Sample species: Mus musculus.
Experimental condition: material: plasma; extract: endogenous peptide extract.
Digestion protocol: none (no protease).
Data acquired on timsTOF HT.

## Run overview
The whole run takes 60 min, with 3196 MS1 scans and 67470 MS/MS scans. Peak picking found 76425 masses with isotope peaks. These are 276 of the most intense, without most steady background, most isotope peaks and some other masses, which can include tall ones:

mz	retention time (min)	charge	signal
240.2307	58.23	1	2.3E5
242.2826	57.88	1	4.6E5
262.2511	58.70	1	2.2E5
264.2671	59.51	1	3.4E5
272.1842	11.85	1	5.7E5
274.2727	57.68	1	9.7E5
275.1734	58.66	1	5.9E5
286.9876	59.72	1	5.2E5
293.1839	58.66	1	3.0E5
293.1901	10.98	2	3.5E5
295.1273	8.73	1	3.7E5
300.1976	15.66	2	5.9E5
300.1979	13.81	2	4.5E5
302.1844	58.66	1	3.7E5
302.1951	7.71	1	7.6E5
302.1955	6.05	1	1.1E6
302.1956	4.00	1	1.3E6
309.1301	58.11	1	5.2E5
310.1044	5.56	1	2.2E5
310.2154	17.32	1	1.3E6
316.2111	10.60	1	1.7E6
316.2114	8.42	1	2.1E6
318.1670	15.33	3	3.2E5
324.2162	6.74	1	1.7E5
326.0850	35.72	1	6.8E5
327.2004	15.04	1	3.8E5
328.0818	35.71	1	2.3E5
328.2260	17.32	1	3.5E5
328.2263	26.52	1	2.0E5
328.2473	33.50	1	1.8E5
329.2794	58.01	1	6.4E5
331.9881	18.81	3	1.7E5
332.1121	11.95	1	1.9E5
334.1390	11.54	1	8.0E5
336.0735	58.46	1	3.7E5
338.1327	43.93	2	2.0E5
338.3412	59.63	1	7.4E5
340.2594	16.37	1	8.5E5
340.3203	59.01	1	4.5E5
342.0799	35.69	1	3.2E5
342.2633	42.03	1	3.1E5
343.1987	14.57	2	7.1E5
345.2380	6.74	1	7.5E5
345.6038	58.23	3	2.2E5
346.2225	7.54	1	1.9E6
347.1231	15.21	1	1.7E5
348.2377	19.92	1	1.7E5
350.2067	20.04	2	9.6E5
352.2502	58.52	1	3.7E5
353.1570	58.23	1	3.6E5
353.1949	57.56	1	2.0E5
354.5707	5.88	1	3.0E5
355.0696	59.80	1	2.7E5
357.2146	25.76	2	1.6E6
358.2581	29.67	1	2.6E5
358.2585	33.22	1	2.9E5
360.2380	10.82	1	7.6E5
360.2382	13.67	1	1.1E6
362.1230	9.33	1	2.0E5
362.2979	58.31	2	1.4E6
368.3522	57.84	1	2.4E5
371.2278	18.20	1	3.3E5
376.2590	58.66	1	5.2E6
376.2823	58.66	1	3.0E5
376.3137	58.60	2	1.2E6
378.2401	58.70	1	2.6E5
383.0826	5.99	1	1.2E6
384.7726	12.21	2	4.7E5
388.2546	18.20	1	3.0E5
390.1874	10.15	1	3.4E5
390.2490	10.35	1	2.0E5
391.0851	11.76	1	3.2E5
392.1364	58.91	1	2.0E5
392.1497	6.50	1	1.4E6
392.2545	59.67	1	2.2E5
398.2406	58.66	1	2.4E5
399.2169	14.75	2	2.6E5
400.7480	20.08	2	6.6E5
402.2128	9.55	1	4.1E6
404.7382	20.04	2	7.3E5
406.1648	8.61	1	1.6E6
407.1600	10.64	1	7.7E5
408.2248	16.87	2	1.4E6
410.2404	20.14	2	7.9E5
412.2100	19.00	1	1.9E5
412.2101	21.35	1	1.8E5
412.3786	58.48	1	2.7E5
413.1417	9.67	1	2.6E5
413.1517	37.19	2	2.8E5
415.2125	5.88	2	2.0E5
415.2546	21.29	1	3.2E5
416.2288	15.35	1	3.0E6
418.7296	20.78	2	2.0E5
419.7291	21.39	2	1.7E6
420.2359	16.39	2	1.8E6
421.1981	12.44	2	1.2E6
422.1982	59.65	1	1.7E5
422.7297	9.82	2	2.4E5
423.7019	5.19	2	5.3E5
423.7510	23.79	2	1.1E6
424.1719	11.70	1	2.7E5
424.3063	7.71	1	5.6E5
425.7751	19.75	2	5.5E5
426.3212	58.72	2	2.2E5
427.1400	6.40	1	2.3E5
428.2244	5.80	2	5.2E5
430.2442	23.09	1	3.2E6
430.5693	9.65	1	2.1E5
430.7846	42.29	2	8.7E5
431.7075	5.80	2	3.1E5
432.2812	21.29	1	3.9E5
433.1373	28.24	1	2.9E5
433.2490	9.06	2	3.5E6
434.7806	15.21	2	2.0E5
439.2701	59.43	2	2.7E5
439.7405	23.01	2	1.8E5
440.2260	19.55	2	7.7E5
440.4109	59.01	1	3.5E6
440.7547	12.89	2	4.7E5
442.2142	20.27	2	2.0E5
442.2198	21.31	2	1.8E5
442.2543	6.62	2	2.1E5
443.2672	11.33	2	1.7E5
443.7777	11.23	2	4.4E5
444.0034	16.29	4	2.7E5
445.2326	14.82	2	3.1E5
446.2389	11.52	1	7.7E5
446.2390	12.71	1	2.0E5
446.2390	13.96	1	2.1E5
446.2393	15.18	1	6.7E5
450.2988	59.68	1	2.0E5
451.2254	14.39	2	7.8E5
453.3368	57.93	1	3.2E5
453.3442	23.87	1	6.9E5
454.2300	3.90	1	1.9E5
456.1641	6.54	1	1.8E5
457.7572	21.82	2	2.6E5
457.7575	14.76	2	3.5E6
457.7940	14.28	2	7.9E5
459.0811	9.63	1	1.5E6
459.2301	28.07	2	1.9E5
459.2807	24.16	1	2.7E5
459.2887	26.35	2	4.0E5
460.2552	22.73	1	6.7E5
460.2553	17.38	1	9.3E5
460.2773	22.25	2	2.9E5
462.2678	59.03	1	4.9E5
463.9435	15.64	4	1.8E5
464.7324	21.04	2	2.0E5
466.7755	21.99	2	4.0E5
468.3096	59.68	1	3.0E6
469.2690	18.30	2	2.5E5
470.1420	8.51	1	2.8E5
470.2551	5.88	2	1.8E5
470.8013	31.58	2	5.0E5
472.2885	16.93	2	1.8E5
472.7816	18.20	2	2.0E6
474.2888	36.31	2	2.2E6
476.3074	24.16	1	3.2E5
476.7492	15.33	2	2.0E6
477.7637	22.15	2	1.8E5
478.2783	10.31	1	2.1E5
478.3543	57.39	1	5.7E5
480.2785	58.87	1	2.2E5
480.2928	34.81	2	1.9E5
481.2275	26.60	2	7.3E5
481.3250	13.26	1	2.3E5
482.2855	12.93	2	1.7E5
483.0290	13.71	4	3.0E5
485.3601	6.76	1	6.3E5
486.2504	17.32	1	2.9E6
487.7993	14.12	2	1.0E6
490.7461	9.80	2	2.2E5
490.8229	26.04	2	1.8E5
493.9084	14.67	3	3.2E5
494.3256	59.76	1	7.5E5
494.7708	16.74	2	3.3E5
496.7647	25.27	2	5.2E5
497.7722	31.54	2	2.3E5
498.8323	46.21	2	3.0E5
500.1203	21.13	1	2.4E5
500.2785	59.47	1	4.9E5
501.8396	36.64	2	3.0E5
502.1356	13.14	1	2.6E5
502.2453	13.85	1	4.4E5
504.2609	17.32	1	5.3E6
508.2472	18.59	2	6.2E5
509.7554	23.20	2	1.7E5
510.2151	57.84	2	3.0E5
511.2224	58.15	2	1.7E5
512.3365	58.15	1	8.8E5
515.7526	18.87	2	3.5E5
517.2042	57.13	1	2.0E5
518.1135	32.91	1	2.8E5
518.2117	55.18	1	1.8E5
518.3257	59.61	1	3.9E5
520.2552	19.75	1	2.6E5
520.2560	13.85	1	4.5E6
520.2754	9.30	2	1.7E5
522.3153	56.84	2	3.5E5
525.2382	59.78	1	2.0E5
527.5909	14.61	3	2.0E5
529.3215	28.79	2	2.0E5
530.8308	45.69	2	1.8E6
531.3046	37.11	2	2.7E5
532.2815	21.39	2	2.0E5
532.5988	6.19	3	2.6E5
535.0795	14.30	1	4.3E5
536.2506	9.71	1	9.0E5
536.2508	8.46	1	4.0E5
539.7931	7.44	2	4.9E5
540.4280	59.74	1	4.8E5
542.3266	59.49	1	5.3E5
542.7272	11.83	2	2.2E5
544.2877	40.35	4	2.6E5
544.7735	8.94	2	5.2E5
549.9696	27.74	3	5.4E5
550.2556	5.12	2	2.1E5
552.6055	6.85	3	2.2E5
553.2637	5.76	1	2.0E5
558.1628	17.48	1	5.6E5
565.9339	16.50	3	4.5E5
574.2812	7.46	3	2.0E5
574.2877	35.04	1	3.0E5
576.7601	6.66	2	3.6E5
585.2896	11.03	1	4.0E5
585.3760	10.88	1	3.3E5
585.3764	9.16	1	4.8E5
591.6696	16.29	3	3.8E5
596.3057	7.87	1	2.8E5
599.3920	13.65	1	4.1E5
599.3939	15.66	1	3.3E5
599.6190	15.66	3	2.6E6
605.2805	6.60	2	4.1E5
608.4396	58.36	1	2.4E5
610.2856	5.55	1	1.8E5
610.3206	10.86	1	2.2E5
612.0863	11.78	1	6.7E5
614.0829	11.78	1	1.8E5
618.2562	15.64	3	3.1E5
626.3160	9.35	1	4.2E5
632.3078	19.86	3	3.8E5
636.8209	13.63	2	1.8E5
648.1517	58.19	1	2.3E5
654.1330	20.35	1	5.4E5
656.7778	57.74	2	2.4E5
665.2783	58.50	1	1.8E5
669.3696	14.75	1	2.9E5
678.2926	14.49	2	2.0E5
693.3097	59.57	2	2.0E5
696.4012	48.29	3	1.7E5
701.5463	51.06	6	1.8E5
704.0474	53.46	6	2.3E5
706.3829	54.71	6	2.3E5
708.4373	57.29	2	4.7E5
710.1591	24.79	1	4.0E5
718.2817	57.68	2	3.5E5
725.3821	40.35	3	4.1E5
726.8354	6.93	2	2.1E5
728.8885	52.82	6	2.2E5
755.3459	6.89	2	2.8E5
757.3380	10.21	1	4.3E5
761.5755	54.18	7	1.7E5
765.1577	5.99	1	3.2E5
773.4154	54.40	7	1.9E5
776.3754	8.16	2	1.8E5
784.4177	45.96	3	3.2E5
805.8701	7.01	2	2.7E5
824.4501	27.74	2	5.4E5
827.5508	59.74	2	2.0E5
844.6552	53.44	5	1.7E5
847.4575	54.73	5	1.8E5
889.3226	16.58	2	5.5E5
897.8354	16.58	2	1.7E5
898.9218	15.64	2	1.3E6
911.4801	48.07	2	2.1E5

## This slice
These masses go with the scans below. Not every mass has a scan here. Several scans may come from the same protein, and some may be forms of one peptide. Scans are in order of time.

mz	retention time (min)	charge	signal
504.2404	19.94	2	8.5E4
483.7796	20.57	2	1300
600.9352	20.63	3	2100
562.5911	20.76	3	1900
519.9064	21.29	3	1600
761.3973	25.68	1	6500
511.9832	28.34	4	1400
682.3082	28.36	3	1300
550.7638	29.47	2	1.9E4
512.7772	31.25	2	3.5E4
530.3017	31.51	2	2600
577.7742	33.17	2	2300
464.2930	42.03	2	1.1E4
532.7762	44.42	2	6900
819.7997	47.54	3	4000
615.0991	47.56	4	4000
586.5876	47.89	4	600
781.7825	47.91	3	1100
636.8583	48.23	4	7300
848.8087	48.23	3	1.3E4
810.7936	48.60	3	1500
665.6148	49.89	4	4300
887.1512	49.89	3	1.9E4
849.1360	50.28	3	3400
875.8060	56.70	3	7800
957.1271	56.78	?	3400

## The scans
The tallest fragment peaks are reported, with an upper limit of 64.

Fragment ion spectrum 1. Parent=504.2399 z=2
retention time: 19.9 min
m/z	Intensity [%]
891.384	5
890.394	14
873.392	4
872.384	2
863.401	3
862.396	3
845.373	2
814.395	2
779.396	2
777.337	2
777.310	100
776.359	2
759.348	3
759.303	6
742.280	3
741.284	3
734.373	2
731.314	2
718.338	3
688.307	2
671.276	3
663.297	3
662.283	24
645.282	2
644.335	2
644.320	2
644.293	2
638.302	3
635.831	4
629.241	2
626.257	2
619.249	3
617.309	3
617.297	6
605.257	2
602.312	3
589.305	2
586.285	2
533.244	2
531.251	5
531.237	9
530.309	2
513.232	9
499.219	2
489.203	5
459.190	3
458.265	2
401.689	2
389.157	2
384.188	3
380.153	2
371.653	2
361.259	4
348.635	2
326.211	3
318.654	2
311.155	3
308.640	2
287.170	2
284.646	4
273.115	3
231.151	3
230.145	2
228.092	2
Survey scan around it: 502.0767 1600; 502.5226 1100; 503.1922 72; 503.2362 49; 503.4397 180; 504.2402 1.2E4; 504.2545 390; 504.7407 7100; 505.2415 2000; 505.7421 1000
Top candidate: DGTKEMDIV
Confidence: 0.99
Competing matches: none in contention
Labelled peaks:
- 734.373: y6
- 531.237: b5
- 662.283: b6
- 777.310: b7
- 389.157: b7++
- 890.394: b8
- 384.188: b4-H2O
- 513.232: b5-H2O
- 759.303: b7-H2O
- 380.153: b7-H2O++
- 872.384: b8-H2O
- 862.396: a8
- 287.170: internal GTK
- 489.203: internal EMDI
- 863.401: a8 13C

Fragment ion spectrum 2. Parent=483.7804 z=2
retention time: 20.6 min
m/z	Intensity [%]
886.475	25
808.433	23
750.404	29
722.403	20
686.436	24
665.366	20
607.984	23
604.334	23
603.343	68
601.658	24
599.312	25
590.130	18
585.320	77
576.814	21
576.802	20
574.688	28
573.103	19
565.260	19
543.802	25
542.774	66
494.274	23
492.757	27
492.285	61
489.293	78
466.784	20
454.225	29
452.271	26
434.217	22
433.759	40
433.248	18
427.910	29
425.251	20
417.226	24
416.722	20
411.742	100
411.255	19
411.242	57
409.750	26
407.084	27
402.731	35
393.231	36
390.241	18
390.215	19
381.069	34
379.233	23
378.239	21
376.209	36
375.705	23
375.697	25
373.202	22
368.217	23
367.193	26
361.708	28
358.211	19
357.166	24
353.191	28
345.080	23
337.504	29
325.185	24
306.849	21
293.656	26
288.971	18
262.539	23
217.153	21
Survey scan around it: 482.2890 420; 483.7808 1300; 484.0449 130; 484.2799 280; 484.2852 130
Top candidate: no confident match

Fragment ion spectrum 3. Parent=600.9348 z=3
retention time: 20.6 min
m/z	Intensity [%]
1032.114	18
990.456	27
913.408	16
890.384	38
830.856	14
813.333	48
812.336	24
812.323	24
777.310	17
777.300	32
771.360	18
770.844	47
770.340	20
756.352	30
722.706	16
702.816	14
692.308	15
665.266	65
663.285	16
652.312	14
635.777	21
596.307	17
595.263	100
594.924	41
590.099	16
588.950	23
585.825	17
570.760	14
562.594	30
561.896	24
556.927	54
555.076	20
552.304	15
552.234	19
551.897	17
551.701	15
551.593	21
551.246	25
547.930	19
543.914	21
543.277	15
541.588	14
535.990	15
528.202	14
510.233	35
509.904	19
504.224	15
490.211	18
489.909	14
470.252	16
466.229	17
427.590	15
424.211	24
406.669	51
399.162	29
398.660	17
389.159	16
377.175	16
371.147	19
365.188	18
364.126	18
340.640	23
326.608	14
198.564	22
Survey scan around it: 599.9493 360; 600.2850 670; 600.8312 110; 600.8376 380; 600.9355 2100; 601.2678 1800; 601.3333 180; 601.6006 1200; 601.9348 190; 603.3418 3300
Against scan 1, this peptide measures about 793.32 Da heavier. Shared peaks include scan 1's b7, b7++ and b8.
Top candidate: DGTKEMDIVFHEHQD
Confidence: 0.99
Competing matches: none in contention
Labelled peaks:
- 399.162: y3
- 528.202: y4
- 665.266: y5
- 812.336: y6
- 406.669: y6++
- 635.777: y10++
- 509.904: y12+++
- 562.594: y14+++
- 777.310: b7
- 389.159: b7++
- 890.384: b8
- 770.340: b13++
- 504.224: y8-NH3++
- 594.924: p-H2O+++
- 595.263: p-NH3+++
- 510.233: y12+++ 13C

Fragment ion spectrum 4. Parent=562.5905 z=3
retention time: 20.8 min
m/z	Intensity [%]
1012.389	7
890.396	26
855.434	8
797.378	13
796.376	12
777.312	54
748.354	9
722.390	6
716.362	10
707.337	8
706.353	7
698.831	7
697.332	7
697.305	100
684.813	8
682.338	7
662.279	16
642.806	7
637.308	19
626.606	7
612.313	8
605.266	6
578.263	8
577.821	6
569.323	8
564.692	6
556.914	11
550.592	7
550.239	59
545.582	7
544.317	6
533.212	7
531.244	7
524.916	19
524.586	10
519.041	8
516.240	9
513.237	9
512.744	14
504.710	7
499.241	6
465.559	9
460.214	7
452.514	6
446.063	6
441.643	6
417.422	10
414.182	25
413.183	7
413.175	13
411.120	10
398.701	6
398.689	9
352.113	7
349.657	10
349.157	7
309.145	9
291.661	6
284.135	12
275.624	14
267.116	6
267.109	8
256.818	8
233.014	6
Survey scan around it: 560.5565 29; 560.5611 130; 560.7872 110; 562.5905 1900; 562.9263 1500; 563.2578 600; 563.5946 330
Compared with scan 3, the neutral mass is about 115.03 Da lighter. The peaks in common include scan 3's b7 and b8. Shifted by that mass, divided by the ion's charge: scan 3's y3 to 284.135 (y2 here), y4 to 413.175 (y3 here), y5 to 550.239 (y4 here), y6 to 697.305 (y5 here), y6++ to 349.157 (y5++ here).
Top candidate: DGTKEMDIVFHEHQ
Confidence: 0.99
Competing matches: none in contention
Labelled peaks:
- 284.135: y2
- 413.175: y3
- 550.239: y4
- 275.624: y4++
- 697.305: y5
- 349.157: y5++
- 796.376: y6
- 398.689: y6++
- 512.744: y8++
- 578.263: y9++
- 531.244: b5
- 662.279: b6
- 777.312: b7
- 890.396: b8
- 637.308: b11++
- 267.109: y2-NH3
- 533.212: y4-NH3
- 748.354: y12-H2O++
- 513.237: b5-H2O
- 556.914: p-NH3+++

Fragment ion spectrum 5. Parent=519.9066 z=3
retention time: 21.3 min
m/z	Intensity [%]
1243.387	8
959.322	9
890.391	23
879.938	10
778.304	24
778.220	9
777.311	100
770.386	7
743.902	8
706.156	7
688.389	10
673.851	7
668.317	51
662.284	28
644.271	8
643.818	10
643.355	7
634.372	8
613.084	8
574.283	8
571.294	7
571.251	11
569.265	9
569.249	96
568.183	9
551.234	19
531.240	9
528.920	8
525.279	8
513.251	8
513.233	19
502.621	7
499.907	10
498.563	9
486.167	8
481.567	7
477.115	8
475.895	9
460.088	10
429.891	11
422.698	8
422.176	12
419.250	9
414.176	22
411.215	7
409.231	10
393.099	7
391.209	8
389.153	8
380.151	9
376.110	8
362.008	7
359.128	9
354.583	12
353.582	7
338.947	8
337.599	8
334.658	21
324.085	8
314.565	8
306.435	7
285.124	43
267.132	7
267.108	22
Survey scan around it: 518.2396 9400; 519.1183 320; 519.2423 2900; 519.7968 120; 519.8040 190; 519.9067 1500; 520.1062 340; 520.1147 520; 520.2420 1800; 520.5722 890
Compared with scan 4, this peptide measures about 128.05 Da lighter. The peaks in common include scan 4's b5, b6, b7 and b8. Shifted by that mass, divided by the ion's charge: that scan's y3 to 285.124 (y2 here), y4 to 422.176 (y3 here), y5 to 569.249 (y4 here), y6 to 668.317 (y5 here), y6++ to 334.658 (y5++ here).
Top candidate: DGTKEMDIVFHEH
Confidence: 0.99
Competing matches: none in contention
Labelled peaks:
- 285.124: y2
- 422.176: y3
- 569.249: y4
- 668.317: y5
- 334.658: y5++
- 391.209: y6++
- 481.567: y12+++
- 531.240: b5
- 662.284: b6
- 777.311: b7
- 389.153: b7++
- 890.391: b8
- 267.108: y2-H2O
- 551.234: y4-H2O
- 513.233: b5-H2O
- 644.271: b6-H2O
- 380.151: b7-H2O++
- 414.176: internal FHE
- 513.251: internal VFHE

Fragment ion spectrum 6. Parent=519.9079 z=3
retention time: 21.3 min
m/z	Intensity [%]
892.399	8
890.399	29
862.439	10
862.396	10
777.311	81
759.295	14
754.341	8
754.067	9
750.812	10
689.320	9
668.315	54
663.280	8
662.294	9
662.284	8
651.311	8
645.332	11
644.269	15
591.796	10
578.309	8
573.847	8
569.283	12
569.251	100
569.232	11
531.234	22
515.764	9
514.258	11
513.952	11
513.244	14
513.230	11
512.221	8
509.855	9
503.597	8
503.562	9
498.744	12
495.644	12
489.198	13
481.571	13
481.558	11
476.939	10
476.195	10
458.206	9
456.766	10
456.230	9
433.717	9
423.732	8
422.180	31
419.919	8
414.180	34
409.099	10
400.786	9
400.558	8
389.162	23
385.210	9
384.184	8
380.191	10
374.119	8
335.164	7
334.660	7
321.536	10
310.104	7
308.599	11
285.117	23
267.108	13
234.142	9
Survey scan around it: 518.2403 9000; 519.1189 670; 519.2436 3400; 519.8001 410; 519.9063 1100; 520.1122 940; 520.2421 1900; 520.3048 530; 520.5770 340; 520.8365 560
The same precursor as scan 5 and at about the same time. The peaks in common include that scan's b7, b7++, b8, y2, y3, y4, y5 and y5++.
Top candidate: DGTKEMDIVFHEH
Confidence: 0.99
Competing matches: none in contention
Labelled peaks:
- 285.117: y2
- 422.180: y3
- 569.251: y4
- 668.315: y5
- 334.660: y5++
- 531.234: b5
- 662.284: b6
- 777.311: b7
- 389.162: b7++
- 890.399: b8
- 267.108: y2-H2O
- 384.184: b4-H2O
- 513.230: b5-H2O
- 644.269: b6-H2O
- 759.295: b7-H2O
- 862.396: a8
- 414.180: internal FHE
- 513.244: internal VFHE

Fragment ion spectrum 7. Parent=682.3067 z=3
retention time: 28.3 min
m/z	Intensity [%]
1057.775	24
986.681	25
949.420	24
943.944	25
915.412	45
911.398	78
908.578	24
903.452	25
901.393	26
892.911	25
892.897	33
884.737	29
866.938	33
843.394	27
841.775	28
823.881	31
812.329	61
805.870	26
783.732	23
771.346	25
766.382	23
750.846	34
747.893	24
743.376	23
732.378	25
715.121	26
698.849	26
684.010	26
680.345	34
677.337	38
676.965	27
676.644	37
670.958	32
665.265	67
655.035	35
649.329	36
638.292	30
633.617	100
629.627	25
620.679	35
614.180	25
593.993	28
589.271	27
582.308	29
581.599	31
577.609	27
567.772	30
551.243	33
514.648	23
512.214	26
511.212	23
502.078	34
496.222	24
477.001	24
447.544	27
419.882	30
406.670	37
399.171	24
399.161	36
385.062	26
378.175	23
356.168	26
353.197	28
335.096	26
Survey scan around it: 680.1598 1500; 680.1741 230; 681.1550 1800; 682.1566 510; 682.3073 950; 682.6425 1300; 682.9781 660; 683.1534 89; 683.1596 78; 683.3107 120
Compared with scan 3, this peptide measures about 244.12 Da heavier. Recurring here: scan 3's y3, y5, y6 and y6++. Moved by the same mass, divided by the ion's charge: scan 3's b7++ to 511.212 (b9++ here).
Top candidate: FPDGTKEMDIVFHEHQD
Confidence: 0.90
Competing matches: none in contention
Labelled peaks:
- 399.161: y3
- 665.265: y5
- 812.329: y6
- 406.670: y6++
- 911.398: y7
- 843.394: y14++
- 949.420: y16++
- 511.212: b9++
- 823.881: b14++
- 805.870: y13-H2O++
- 399.171: b4-H2O
- 750.846: b13-NH3++

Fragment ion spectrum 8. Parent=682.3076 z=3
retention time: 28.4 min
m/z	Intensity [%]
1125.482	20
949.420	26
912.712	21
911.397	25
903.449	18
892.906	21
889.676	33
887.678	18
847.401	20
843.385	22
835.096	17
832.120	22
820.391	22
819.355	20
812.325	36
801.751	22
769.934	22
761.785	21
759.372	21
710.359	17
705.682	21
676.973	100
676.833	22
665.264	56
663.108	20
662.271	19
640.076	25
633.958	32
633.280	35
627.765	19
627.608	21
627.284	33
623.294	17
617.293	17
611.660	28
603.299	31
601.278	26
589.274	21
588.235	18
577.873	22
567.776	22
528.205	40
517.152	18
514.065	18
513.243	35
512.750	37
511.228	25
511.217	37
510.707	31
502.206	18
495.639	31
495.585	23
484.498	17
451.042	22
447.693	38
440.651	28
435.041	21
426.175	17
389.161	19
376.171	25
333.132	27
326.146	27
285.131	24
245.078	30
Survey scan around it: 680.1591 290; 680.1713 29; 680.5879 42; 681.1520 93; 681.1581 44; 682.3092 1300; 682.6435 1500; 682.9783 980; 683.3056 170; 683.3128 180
Same precursor as scan 7 and at about the same time. Recurring here: that scan's b9++, y5, y6, y7, y14++ and y16++.
Top candidate: FPDGTKEMDIVFHEHQD
Confidence: 0.90
Competing matches: none in contention
Labelled peaks:
- 528.205: y4
- 665.264: y5
- 333.132: y5++
- 812.325: y6
- 911.397: y7
- 512.750: y8++
- 843.385: y14++
- 949.420: y16++
- 633.280: y16+++
- 511.217: b9++
- 617.293: b11++
- 245.078: y2-NH3
- 447.693: y7-NH3++
- 502.206: b9-H2O++
- 513.243: internal VFHE

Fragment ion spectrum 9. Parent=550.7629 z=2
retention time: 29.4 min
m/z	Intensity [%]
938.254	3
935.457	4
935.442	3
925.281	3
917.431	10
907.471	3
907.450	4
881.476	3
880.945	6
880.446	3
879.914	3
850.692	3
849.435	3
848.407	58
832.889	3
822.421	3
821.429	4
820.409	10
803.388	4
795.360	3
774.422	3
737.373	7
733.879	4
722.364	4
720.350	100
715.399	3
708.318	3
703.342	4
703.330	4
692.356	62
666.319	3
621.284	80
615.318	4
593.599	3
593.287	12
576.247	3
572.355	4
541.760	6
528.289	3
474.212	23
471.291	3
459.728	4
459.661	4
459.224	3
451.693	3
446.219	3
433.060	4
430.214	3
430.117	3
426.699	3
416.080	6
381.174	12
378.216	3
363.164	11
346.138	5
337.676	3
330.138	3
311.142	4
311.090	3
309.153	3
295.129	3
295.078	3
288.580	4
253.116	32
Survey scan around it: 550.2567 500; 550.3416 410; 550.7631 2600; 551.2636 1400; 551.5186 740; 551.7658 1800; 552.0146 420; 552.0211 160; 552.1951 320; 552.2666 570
Top candidate: RGMEFVQSF
Confidence: 0.99
Competing matches: none in contention
Labelled peaks:
- 253.116: y2
- 381.174: y3
- 474.212: b4
- 621.284: b5
- 311.142: b5++
- 720.350: b6
- 848.407: b7
- 935.442: b8
- 363.164: y3-H2O
- 703.330: b6-NH3
- 917.431: b8-H2O
- 459.224: b8-H2O++
- 446.219: a4
- 593.287: a5
- 692.356: a6
- 820.409: a7
- 907.450: a8
- 541.760: p-H2O++

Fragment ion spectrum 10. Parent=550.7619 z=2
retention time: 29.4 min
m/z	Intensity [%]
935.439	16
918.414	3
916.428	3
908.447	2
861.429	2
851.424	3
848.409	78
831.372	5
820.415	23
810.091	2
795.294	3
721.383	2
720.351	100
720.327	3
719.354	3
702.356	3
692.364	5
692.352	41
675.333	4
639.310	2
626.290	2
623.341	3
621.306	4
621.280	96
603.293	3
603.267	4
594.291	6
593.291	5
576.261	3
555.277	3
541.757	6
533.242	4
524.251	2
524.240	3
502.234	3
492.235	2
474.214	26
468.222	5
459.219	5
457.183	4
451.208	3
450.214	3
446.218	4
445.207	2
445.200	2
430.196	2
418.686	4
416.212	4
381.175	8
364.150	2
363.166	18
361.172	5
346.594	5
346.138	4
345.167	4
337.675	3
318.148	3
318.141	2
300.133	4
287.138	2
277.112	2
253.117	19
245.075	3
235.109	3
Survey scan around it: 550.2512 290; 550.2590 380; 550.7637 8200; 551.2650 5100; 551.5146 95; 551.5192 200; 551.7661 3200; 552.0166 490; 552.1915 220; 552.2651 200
The same precursor as scan 9 and at about the same time. Shared peaks include that scan's b4, b5, b6, b7, b8, y2 and y3.
Top candidate: RGMEFVQSF
Confidence: 0.99
Competing matches: none in contention
Labelled peaks:
- 253.117: y2
- 381.175: y3
- 345.167: b3
- 474.214: b4
- 621.280: b5
- 720.351: b6
- 848.409: b7
- 935.439: b8
- 468.222: b8++
- 235.109: y2-H2O
- 363.166: y3-H2O
- 364.150: y3-NH3
- 457.183: b4-NH3
- 603.267: b5-H2O
- 831.372: b7-NH3
- 918.414: b8-NH3
- 459.219: b8-H2O++
- 446.218: a4
- 692.352: a6
- 820.415: a7
- 541.757: p-H2O++

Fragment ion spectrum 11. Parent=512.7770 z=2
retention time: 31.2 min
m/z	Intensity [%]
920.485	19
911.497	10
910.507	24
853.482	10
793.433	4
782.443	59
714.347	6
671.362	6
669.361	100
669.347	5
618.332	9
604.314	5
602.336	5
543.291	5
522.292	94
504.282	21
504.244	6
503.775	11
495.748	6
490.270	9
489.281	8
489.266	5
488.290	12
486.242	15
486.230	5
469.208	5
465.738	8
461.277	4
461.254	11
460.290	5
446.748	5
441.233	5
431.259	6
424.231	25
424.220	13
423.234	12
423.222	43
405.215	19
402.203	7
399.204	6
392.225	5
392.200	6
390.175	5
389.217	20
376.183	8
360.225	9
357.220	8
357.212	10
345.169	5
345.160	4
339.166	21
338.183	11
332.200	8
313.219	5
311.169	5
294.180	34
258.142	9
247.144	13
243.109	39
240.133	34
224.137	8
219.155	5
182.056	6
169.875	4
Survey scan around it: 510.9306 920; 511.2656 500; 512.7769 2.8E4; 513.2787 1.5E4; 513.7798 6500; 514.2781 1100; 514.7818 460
Top candidate: NGALFVEKF
Confidence: 0.99
Competing matches: none in contention
Labelled peaks:
- 294.180: y2
- 423.222: y3
- 522.292: y4
- 669.361: y5
- 782.443: y6
- 853.482: y7
- 910.507: y8
- 243.109: b3
- 602.336: b6
- 405.215: y3-H2O
- 504.282: y4-H2O
- 446.748: y8-H2O++
- 338.183: b4-H2O
- 339.166: b4-NH3
- 486.230: b5-NH3
- 714.347: b7-NH3
- 503.775: p-H2O++
- 247.144: internal FV
- 332.200: internal ALF
- 357.212: internal VEK
- 389.217: internal GALF

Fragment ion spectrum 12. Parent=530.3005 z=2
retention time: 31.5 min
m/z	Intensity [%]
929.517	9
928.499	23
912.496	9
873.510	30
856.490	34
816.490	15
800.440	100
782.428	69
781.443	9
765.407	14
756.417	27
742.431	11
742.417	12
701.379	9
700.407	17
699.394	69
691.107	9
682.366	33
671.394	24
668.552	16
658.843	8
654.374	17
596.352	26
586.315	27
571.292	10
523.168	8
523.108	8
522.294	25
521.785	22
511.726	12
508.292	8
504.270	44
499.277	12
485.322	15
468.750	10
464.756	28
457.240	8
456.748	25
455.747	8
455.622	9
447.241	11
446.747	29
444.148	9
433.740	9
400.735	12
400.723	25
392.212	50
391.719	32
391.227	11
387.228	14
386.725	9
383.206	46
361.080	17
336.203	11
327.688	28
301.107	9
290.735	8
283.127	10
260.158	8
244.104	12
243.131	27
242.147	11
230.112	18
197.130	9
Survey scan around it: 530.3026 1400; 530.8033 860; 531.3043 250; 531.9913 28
Top candidate: WGVRSITQL
Confidence: 0.99
Competing matches: none in contention
Labelled peaks:
- 260.158: y2
- 816.490: y7
- 873.510: y8
- 244.104: b2
- 499.277: b4
- 586.315: b5
- 699.394: b6
- 800.440: b7
- 400.723: b7++
- 928.499: b8
- 464.756: b8++
- 243.131: y2-NH3
- 700.407: y6-NH3
- 856.490: y8-NH3
- 682.366: b6-NH3
- 782.428: b7-H2O
- 391.719: b7-H2O++
- 392.212: b7-NH3++
- 455.747: b8-H2O++
- 671.394: a6
- 521.785: p-NH3++
- 230.112: internal TQ

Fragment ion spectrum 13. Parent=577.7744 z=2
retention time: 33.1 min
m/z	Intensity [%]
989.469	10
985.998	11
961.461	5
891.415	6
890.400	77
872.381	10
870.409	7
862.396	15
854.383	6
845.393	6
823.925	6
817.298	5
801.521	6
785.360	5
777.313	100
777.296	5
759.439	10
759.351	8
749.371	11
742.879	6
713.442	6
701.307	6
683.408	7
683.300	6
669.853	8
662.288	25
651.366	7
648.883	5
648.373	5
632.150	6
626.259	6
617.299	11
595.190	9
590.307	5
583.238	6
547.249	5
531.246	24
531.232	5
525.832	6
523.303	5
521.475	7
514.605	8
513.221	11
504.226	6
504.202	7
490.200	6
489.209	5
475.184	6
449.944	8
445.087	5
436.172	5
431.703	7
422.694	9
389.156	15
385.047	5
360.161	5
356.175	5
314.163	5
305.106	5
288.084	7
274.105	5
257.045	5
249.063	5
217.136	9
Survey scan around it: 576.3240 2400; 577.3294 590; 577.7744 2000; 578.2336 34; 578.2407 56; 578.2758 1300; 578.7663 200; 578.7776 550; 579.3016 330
Against scan 1, this peptide measures about 147.07 Da heavier. The peaks in common include that scan's b5, b6, b7, b7++ and b8.
Top candidate: DGTKEMDIVF
Confidence: 0.98
Competing matches: none in contention
Labelled peaks:
- 274.105: b3
- 531.246: b5
- 662.288: b6
- 777.313: b7
- 389.156: b7++
- 890.400: b8
- 989.469: b9
- 872.381: b8-H2O
- 360.161: internal MDI
- 489.209: internal EMDI

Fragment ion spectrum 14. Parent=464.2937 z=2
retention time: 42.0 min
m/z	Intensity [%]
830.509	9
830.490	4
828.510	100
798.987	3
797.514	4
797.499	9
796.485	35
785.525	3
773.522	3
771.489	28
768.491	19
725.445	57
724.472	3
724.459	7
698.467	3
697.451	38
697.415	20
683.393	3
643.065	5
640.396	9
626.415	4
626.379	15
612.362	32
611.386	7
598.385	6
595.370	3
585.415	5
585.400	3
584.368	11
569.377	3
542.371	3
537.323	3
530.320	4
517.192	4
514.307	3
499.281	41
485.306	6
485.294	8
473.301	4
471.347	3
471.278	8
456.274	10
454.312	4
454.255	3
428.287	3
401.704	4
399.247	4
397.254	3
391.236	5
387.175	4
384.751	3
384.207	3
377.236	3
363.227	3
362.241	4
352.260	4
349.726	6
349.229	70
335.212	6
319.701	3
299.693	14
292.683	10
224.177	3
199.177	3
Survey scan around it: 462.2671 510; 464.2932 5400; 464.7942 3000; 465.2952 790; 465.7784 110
Top candidate: VGWRLIAL
Confidence: 0.99
Competing matches: none in contention
Labelled peaks:
- 585.415: y5
- 771.489: y6
- 828.510: y7
- 499.281: b4
- 612.362: b5
- 725.445: b6
- 363.227: b6++
- 796.485: b7
- 584.368: a5
- 697.451: a6
- 768.491: a7
- 454.312: internal RLIA
- 456.274: internal WRL

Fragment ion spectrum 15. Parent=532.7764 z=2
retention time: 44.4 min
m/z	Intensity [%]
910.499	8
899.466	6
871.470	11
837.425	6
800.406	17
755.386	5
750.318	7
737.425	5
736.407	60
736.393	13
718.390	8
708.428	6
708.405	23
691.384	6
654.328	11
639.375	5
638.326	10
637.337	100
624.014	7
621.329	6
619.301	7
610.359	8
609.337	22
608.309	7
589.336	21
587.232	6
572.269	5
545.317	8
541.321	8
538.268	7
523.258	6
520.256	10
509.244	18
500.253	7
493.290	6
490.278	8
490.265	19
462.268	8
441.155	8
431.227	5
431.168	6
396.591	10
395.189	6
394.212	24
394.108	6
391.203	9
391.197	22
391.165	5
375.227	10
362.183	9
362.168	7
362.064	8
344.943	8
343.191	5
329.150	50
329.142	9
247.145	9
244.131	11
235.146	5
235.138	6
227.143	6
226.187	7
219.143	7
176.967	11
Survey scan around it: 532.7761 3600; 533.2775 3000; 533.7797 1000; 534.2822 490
Top candidate: KDFVFVYF
Confidence: 0.95
Competing matches: none in contention
Labelled peaks:
- 329.150: y2
- 244.131: b2
- 391.197: b3
- 490.265: b4
- 637.337: b5
- 736.407: b6
- 899.466: b7
- 718.390: b6-H2O
- 609.337: a5
- 708.405: a6
- 871.470: a7
- 394.212: internal FVF
- 509.244: internal DFVF

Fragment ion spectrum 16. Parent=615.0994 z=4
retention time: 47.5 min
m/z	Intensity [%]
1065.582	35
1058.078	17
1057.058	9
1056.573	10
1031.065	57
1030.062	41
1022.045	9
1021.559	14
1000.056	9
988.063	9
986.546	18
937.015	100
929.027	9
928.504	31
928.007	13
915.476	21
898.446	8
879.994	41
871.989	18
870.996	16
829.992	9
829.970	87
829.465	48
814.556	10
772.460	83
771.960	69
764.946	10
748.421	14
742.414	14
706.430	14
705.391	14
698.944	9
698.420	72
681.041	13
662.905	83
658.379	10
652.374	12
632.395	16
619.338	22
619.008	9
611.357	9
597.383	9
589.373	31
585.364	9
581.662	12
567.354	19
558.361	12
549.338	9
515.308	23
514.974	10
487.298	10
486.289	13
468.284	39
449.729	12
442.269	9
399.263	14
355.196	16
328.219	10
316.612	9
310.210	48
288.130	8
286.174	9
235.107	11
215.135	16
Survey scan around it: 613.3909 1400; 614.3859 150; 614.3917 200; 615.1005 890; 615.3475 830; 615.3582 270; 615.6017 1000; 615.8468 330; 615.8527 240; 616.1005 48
Top candidate: LTLASVNTDFAFSLYKKLALKN
Confidence: 0.99
Competing matches: none in contention
Labelled peaks:
- 558.361: y5
- 814.556: y7
- 589.373: y10++
- 662.905: y11++
- 442.269: y11+++
- 698.420: y12++
- 771.960: y13++
- 514.974: y13+++
- 829.465: y14++
- 879.994: y15++
- 937.015: y16++
- 986.546: y17++
- 1030.062: y18++
- 1065.582: y19++
- 748.421: y20+++
- 215.135: b2
- 328.219: b3
- 399.263: b4
- 486.289: b5
- 585.364: b6
- 915.476: b9
- 870.996: y15-H2O++
- 928.007: y16-H2O++
- 928.504: y16-NH3++
- 1021.559: y18-NH3++
- 1056.573: y19-H2O++
- 1057.058: y19-NH3++
- 310.210: b3-H2O
- 468.284: b5-H2O
- 567.354: b6-H2O
- 898.446: b9-NH3
- 235.107: internal FS
- 286.174: internal TLA
- 772.460: y13++ 13C
- 829.970: y14++ 13C

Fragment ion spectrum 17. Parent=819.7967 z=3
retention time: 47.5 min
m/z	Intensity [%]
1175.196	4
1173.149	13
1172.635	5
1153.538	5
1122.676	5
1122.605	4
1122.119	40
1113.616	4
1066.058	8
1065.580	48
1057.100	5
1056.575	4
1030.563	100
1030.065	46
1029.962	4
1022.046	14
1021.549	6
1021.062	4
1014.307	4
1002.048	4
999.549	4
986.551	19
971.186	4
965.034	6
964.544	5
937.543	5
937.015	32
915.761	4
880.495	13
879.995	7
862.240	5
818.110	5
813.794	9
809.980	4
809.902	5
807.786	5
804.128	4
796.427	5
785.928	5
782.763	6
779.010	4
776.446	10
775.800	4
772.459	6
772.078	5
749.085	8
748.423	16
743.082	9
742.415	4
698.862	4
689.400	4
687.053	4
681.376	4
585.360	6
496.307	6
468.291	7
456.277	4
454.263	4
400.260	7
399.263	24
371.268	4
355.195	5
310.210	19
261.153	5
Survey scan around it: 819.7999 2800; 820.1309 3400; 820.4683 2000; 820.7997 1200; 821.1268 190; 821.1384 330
The same neutral mass as scan 16, in a different charge state and at about the same time. Recurring here: that scan's b4, b6, y15++, y16++, y17++, y18++, y19++ and y20+++.
Top candidate: LTLASVNTDFAFSLYKKLALKN
Confidence: 0.90
Competing matches: none in contention
Labelled peaks:
- 261.153: y2
- 879.995: y15++
- 937.015: y16++
- 986.551: y17++
- 1030.065: y18++
- 1065.580: y19++
- 1122.119: y20++
- 748.423: y20+++
- 1172.635: y21++
- 399.263: b4
- 585.360: b6
- 1021.062: y18-H2O++
- 1021.549: y18-NH3++
- 1056.575: y19-H2O++
- 1113.616: y20-NH3++
- 310.210: b3-H2O
- 371.268: a4
- 813.794: p-H2O+++
- 880.495: y15++ 13C
- 1022.046: y18-NH3++ 13C
- 1030.563: y18++ 13C

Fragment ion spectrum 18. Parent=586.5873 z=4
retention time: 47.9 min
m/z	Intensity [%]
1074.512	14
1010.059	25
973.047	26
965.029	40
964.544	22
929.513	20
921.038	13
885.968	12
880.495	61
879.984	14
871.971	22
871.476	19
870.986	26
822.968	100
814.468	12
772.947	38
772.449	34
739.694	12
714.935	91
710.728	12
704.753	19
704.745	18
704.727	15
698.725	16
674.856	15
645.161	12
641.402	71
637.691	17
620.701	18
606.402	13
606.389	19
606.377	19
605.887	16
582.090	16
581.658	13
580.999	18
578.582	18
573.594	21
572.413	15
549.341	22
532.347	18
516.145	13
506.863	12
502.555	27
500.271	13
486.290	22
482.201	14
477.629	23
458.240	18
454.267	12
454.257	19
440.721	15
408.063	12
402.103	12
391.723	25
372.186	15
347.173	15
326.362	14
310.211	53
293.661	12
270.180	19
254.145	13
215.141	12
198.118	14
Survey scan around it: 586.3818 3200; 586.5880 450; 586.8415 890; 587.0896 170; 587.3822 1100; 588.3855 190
Against scan 17, the neutral mass is about 114.05 Da lighter. Moved by the same mass, divided by the ion's charge: scan 17's y15++ to 822.968 (y14++ here), y16++ to 879.984 (y15++ here), y17++ to 929.513 (y16++ here), y18++ to 973.047 (y17++ here).
Top candidate: LTLASVNTDFAFSLYKKLALK
Confidence: 0.99
Competing matches: none in contention
Labelled peaks:
- 572.413: y5
- 532.347: y9++
- 605.887: y10++
- 641.402: y11++
- 714.935: y12++
- 772.449: y13++
- 822.968: y14++
- 879.984: y15++
- 929.513: y16++
- 973.047: y17++
- 215.141: b2
- 486.290: b5
- 814.468: y14-NH3++
- 870.986: y15-H2O++
- 871.476: y15-NH3++
- 964.544: y17-NH3++
- 310.211: b3-H2O
- 582.090: p-H2O++++
- 372.186: internal ASVN
- 606.389: y10++ 13C
- 772.947: y13++ 13C
- 871.971: y15-NH3++ 13C

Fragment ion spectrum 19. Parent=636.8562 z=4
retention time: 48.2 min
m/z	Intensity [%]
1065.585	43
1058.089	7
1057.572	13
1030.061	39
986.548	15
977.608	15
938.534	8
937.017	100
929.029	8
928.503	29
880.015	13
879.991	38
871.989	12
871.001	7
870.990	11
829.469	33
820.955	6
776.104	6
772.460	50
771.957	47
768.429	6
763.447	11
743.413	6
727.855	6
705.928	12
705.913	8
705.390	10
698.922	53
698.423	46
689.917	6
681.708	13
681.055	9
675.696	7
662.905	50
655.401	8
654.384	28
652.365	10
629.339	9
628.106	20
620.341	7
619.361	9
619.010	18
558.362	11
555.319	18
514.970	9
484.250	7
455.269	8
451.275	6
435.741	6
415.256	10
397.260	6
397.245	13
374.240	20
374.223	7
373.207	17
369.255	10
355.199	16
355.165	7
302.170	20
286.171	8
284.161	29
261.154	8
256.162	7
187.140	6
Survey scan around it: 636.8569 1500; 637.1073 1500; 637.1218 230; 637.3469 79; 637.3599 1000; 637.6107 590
Relative to scan 16, the neutral mass is about 87.03 Da heavier. The peaks in common include scan 16's y13++, y13+++, y14++, y15++, y16++, y17++, y18++ and y19++. Shifted by that mass: scan 16's b2 to 302.170 (b3 here), b3 to 415.256 (b4 here).
Top candidate: SLTLASVNTDFAFSLYKKLALKN
Confidence: 0.99
Competing matches: none in contention
Labelled peaks:
- 261.154: y2
- 374.240: y3
- 558.362: y5
- 977.608: y8
- 662.905: y11++
- 698.423: y12++
- 771.957: y13++
- 514.970: y13+++
- 829.469: y14++
- 879.991: y15++
- 937.017: y16++
- 986.548: y17++
- 1030.061: y18++
- 1065.585: y19++
- 302.170: b3
- 415.256: b4
- 689.917: y12-NH3++
- 763.447: y13-NH3++
- 820.955: y14-NH3++
- 870.990: y15-H2O++
- 928.503: y16-NH3++
- 284.161: b3-H2O
- 397.245: b4-H2O
- 555.319: b6-H2O
- 654.384: b7-H2O
- 768.429: b8-H2O
- 373.207: internal TLAS
- 698.922: y12++ 13C
- 772.460: y13++ 13C

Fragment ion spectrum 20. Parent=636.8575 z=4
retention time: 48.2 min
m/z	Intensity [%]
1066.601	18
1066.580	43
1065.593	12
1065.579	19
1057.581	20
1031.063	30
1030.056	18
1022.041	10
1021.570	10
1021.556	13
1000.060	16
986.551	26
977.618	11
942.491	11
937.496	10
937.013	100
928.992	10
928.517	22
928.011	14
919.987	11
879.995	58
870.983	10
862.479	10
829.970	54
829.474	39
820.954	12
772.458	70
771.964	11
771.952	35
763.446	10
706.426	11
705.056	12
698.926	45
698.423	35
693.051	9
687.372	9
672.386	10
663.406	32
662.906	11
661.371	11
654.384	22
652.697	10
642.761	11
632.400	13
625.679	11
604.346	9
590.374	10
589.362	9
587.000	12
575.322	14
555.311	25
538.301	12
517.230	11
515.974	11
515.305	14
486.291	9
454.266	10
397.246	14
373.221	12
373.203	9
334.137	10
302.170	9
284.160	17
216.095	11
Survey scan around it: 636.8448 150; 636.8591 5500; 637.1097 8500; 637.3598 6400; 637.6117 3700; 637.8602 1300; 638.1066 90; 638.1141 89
The same precursor as scan 19 and at about the same time. Shared peaks include scan 19's y12++, y13++, y14++, y15++, y16++, y17++, y18++ and y19++.
Top candidate: SLTLASVNTDFAFSLYKKLALKN
Confidence: 0.99
Competing matches: none in contention
Labelled peaks:
- 977.618: y8
- 589.362: y10++
- 662.906: y11++
- 698.423: y12++
- 771.952: y13++
- 829.474: y14++
- 879.995: y15++
- 587.000: y15+++
- 937.013: y16++
- 986.551: y17++
- 1030.056: y18++
- 1065.579: y19++
- 302.170: b3
- 486.291: b5
- 672.386: b7
- 763.446: y13-NH3++
- 820.954: y14-NH3++
- 870.983: y15-H2O++
- 928.011: y16-H2O++
- 928.517: y16-NH3++
- 1021.556: y18-NH3++
- 284.160: b3-H2O
- 397.246: b4-H2O
- 555.311: b6-H2O
- 654.384: b7-H2O
- 334.137: internal DFA
- 698.926: y12++ 13C
- 829.970: y14++ 13C

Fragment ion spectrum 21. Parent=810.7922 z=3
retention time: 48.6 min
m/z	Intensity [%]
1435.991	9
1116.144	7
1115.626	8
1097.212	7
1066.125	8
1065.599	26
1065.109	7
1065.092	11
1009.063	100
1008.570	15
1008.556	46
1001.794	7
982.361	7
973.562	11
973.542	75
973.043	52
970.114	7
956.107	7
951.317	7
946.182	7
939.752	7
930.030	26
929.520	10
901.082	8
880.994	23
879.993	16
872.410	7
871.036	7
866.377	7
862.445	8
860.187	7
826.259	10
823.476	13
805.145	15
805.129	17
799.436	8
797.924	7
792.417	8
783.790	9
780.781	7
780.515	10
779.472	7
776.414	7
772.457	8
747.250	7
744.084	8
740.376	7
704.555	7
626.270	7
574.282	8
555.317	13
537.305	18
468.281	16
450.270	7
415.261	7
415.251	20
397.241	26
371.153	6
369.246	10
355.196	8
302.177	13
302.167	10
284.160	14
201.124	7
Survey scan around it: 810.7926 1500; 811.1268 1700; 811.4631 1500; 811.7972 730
Against scan 18, this peptide measures about 87.03 Da heavier. Shared peaks include scan 18's y13++, y15++, y16++ and y17++. Shifted by that mass: that scan's b2 to 302.167 (b3 here).
Top candidate: SLTLASVNTDFAFSLYKKLALK
Confidence: 0.90
Competing matches: none in contention
Labelled peaks:
- 772.457: y13++
- 879.993: y15++
- 929.520: y16++
- 973.043: y17++
- 1008.556: y18++
- 1065.109: y19++
- 1115.626: y20++
- 744.084: y20+++
- 201.124: b2
- 302.167: b3
- 415.251: b4
- 284.160: b3-H2O
- 397.241: b4-H2O
- 468.281: b5-H2O
- 555.317: b6-H2O
- 805.129: p-NH3+++
- 973.542: y17++ 13C
- 1009.063: y18++ 13C

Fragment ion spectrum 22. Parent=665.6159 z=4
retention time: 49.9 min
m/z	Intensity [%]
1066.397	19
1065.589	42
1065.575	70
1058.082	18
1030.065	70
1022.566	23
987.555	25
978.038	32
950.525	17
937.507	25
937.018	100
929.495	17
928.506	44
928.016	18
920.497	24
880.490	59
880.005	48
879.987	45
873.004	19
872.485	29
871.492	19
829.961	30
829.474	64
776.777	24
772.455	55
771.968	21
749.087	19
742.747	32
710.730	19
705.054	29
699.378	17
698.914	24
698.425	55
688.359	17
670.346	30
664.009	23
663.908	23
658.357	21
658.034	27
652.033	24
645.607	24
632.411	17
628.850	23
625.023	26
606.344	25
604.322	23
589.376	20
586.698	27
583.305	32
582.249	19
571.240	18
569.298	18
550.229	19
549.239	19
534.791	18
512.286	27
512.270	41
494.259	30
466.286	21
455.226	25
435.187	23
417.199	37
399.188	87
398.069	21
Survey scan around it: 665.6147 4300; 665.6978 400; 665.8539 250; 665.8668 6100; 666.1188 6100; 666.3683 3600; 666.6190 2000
Compared with scan 20, the neutral mass is about 115.03 Da heavier. Recurring here: scan 20's y10++, y12++, y13++, y14++, y15++, y16++, y18++ and y19++. Shifted by that mass: that scan's b3 to 417.199 (b4 here).
Top candidate: DSLTLASVNTDFAFSLYKKLALKN
Confidence: 0.90
Competing matches: none in contention
Labelled peaks:
- 589.376: y10++
- 698.425: y12++
- 771.968: y13++
- 829.474: y14++
- 879.987: y15++
- 937.018: y16++
- 625.023: y16+++
- 658.034: y17+++
- 1030.065: y18++
- 1065.589: y19++
- 710.730: y19+++
- 417.199: b4
- 688.359: b7
- 871.492: y15-NH3++
- 928.016: y16-H2O++
- 928.506: y16-NH3++
- 978.038: y17-NH3++
- 399.188: b4-H2O
- 512.270: b5-H2O
- 583.305: b6-H2O
- 670.346: b7-H2O
- 435.187: internal TDFA
- 880.490: y15++ 13C

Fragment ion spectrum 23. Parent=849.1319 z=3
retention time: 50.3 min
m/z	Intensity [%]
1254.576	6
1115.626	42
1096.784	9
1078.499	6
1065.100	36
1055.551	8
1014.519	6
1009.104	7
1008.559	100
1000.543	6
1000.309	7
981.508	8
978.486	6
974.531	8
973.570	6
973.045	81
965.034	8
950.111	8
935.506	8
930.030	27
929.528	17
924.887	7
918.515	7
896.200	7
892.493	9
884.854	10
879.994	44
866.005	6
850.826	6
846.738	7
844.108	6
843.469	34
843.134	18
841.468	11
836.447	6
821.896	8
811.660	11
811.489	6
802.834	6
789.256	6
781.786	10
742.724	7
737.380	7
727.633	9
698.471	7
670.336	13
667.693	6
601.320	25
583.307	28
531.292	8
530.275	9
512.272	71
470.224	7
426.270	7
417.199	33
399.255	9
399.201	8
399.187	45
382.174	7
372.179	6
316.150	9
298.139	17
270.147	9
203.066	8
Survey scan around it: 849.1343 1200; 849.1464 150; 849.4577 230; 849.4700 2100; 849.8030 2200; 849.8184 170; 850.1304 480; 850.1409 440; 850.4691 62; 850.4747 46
Against scan 22, this peptide measures about 114.06 Da lighter. Recurring here: scan 22's b4. Moved by the same mass, divided by the ion's charge: scan 22's y16++ to 879.994 (y15++ here), y18++ to 973.045 (y17++ here), y19++ to 1008.559 (y18++ here).
Top candidate: DSLTLASVNTDFAFSLYKKLALK
Confidence: 0.90
Competing matches: none in contention
Labelled peaks:
- 879.994: y15++
- 929.528: y16++
- 973.045: y17++
- 1008.559: y18++
- 1065.100: y19++
- 1115.626: y20++
- 781.786: y21+++
- 203.066: b2
- 316.150: b3
- 417.199: b4
- 601.320: b6
- 298.139: b3-H2O
- 399.187: b4-H2O
- 512.272: b5-H2O
- 583.307: b6-H2O
- 670.336: b7-H2O
- 978.486: b18-H2O++
- 843.134: p-H2O+++
- 843.469: p-H2O+++ 13C
- 930.030: y16++ 13C

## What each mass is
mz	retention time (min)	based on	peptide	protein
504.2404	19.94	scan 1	DGTKEMDIV	Serpina3k
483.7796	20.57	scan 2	no label	-
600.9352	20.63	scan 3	DGTKEMDIVFHEHQD	Serpina3k
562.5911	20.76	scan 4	DGTKEMDIVFHEHQ	Serpina3k
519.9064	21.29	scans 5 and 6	DGTKEMDIVFHEH	Serpina3k
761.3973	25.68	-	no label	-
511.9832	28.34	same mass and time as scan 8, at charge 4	FPDGTKEMDIVFHEHQD	Serpina3k
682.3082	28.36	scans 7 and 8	FPDGTKEMDIVFHEHQD	Serpina3k
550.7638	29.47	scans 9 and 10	RGMEFVQSF	Rnf213
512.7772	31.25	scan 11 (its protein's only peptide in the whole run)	NGALFVEKF	Pc (rests on one peptide)
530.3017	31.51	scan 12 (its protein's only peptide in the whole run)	WGVRSITQL	Agmo (rests on one peptide)
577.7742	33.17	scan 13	DGTKEMDIVF	Serpina3k
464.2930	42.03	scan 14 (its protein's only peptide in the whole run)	VGWRLIAL	Mfn2 (rests on one peptide)
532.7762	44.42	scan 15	KDFVFVYF	Rnf213
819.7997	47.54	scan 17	LTLASVNTDFAFSLYKKLALKN	Serpina3k
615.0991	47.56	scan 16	LTLASVNTDFAFSLYKKLALKN	Serpina3k
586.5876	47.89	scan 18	LTLASVNTDFAFSLYKKLALK	Serpina3k
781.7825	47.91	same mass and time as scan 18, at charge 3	LTLASVNTDFAFSLYKKLALK	Serpina3k
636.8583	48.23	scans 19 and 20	SLTLASVNTDFAFSLYKKLALKN	Serpina3k
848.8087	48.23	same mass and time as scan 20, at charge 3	SLTLASVNTDFAFSLYKKLALKN	Serpina3k
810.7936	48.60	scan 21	SLTLASVNTDFAFSLYKKLALK	Serpina3k
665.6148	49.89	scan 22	DSLTLASVNTDFAFSLYKKLALKN	Serpina3k
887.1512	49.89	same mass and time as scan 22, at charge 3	DSLTLASVNTDFAFSLYKKLALKN	Serpina3k
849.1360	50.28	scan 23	DSLTLASVNTDFAFSLYKKLALK	Serpina3k
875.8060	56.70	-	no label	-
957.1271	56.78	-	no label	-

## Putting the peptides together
- Scans 1, 3, 4, 5, 6, 7, 8, 13, 16, 17, 18, 19, 20, 21, 22 and 23: 12 peptides of Serine protease inhibitor A3K (Serpina3k, P07759). These scans cover residues 22-38 and 44-67 of its 418 residues.
- Scans 9, 10 and 15: 2 peptides of E3 ubiquitin-protein ligase RNF213 (Rnf213, E9Q555). These scans cover residues 3368-3375 and 4236-4244 of its 5148 residues.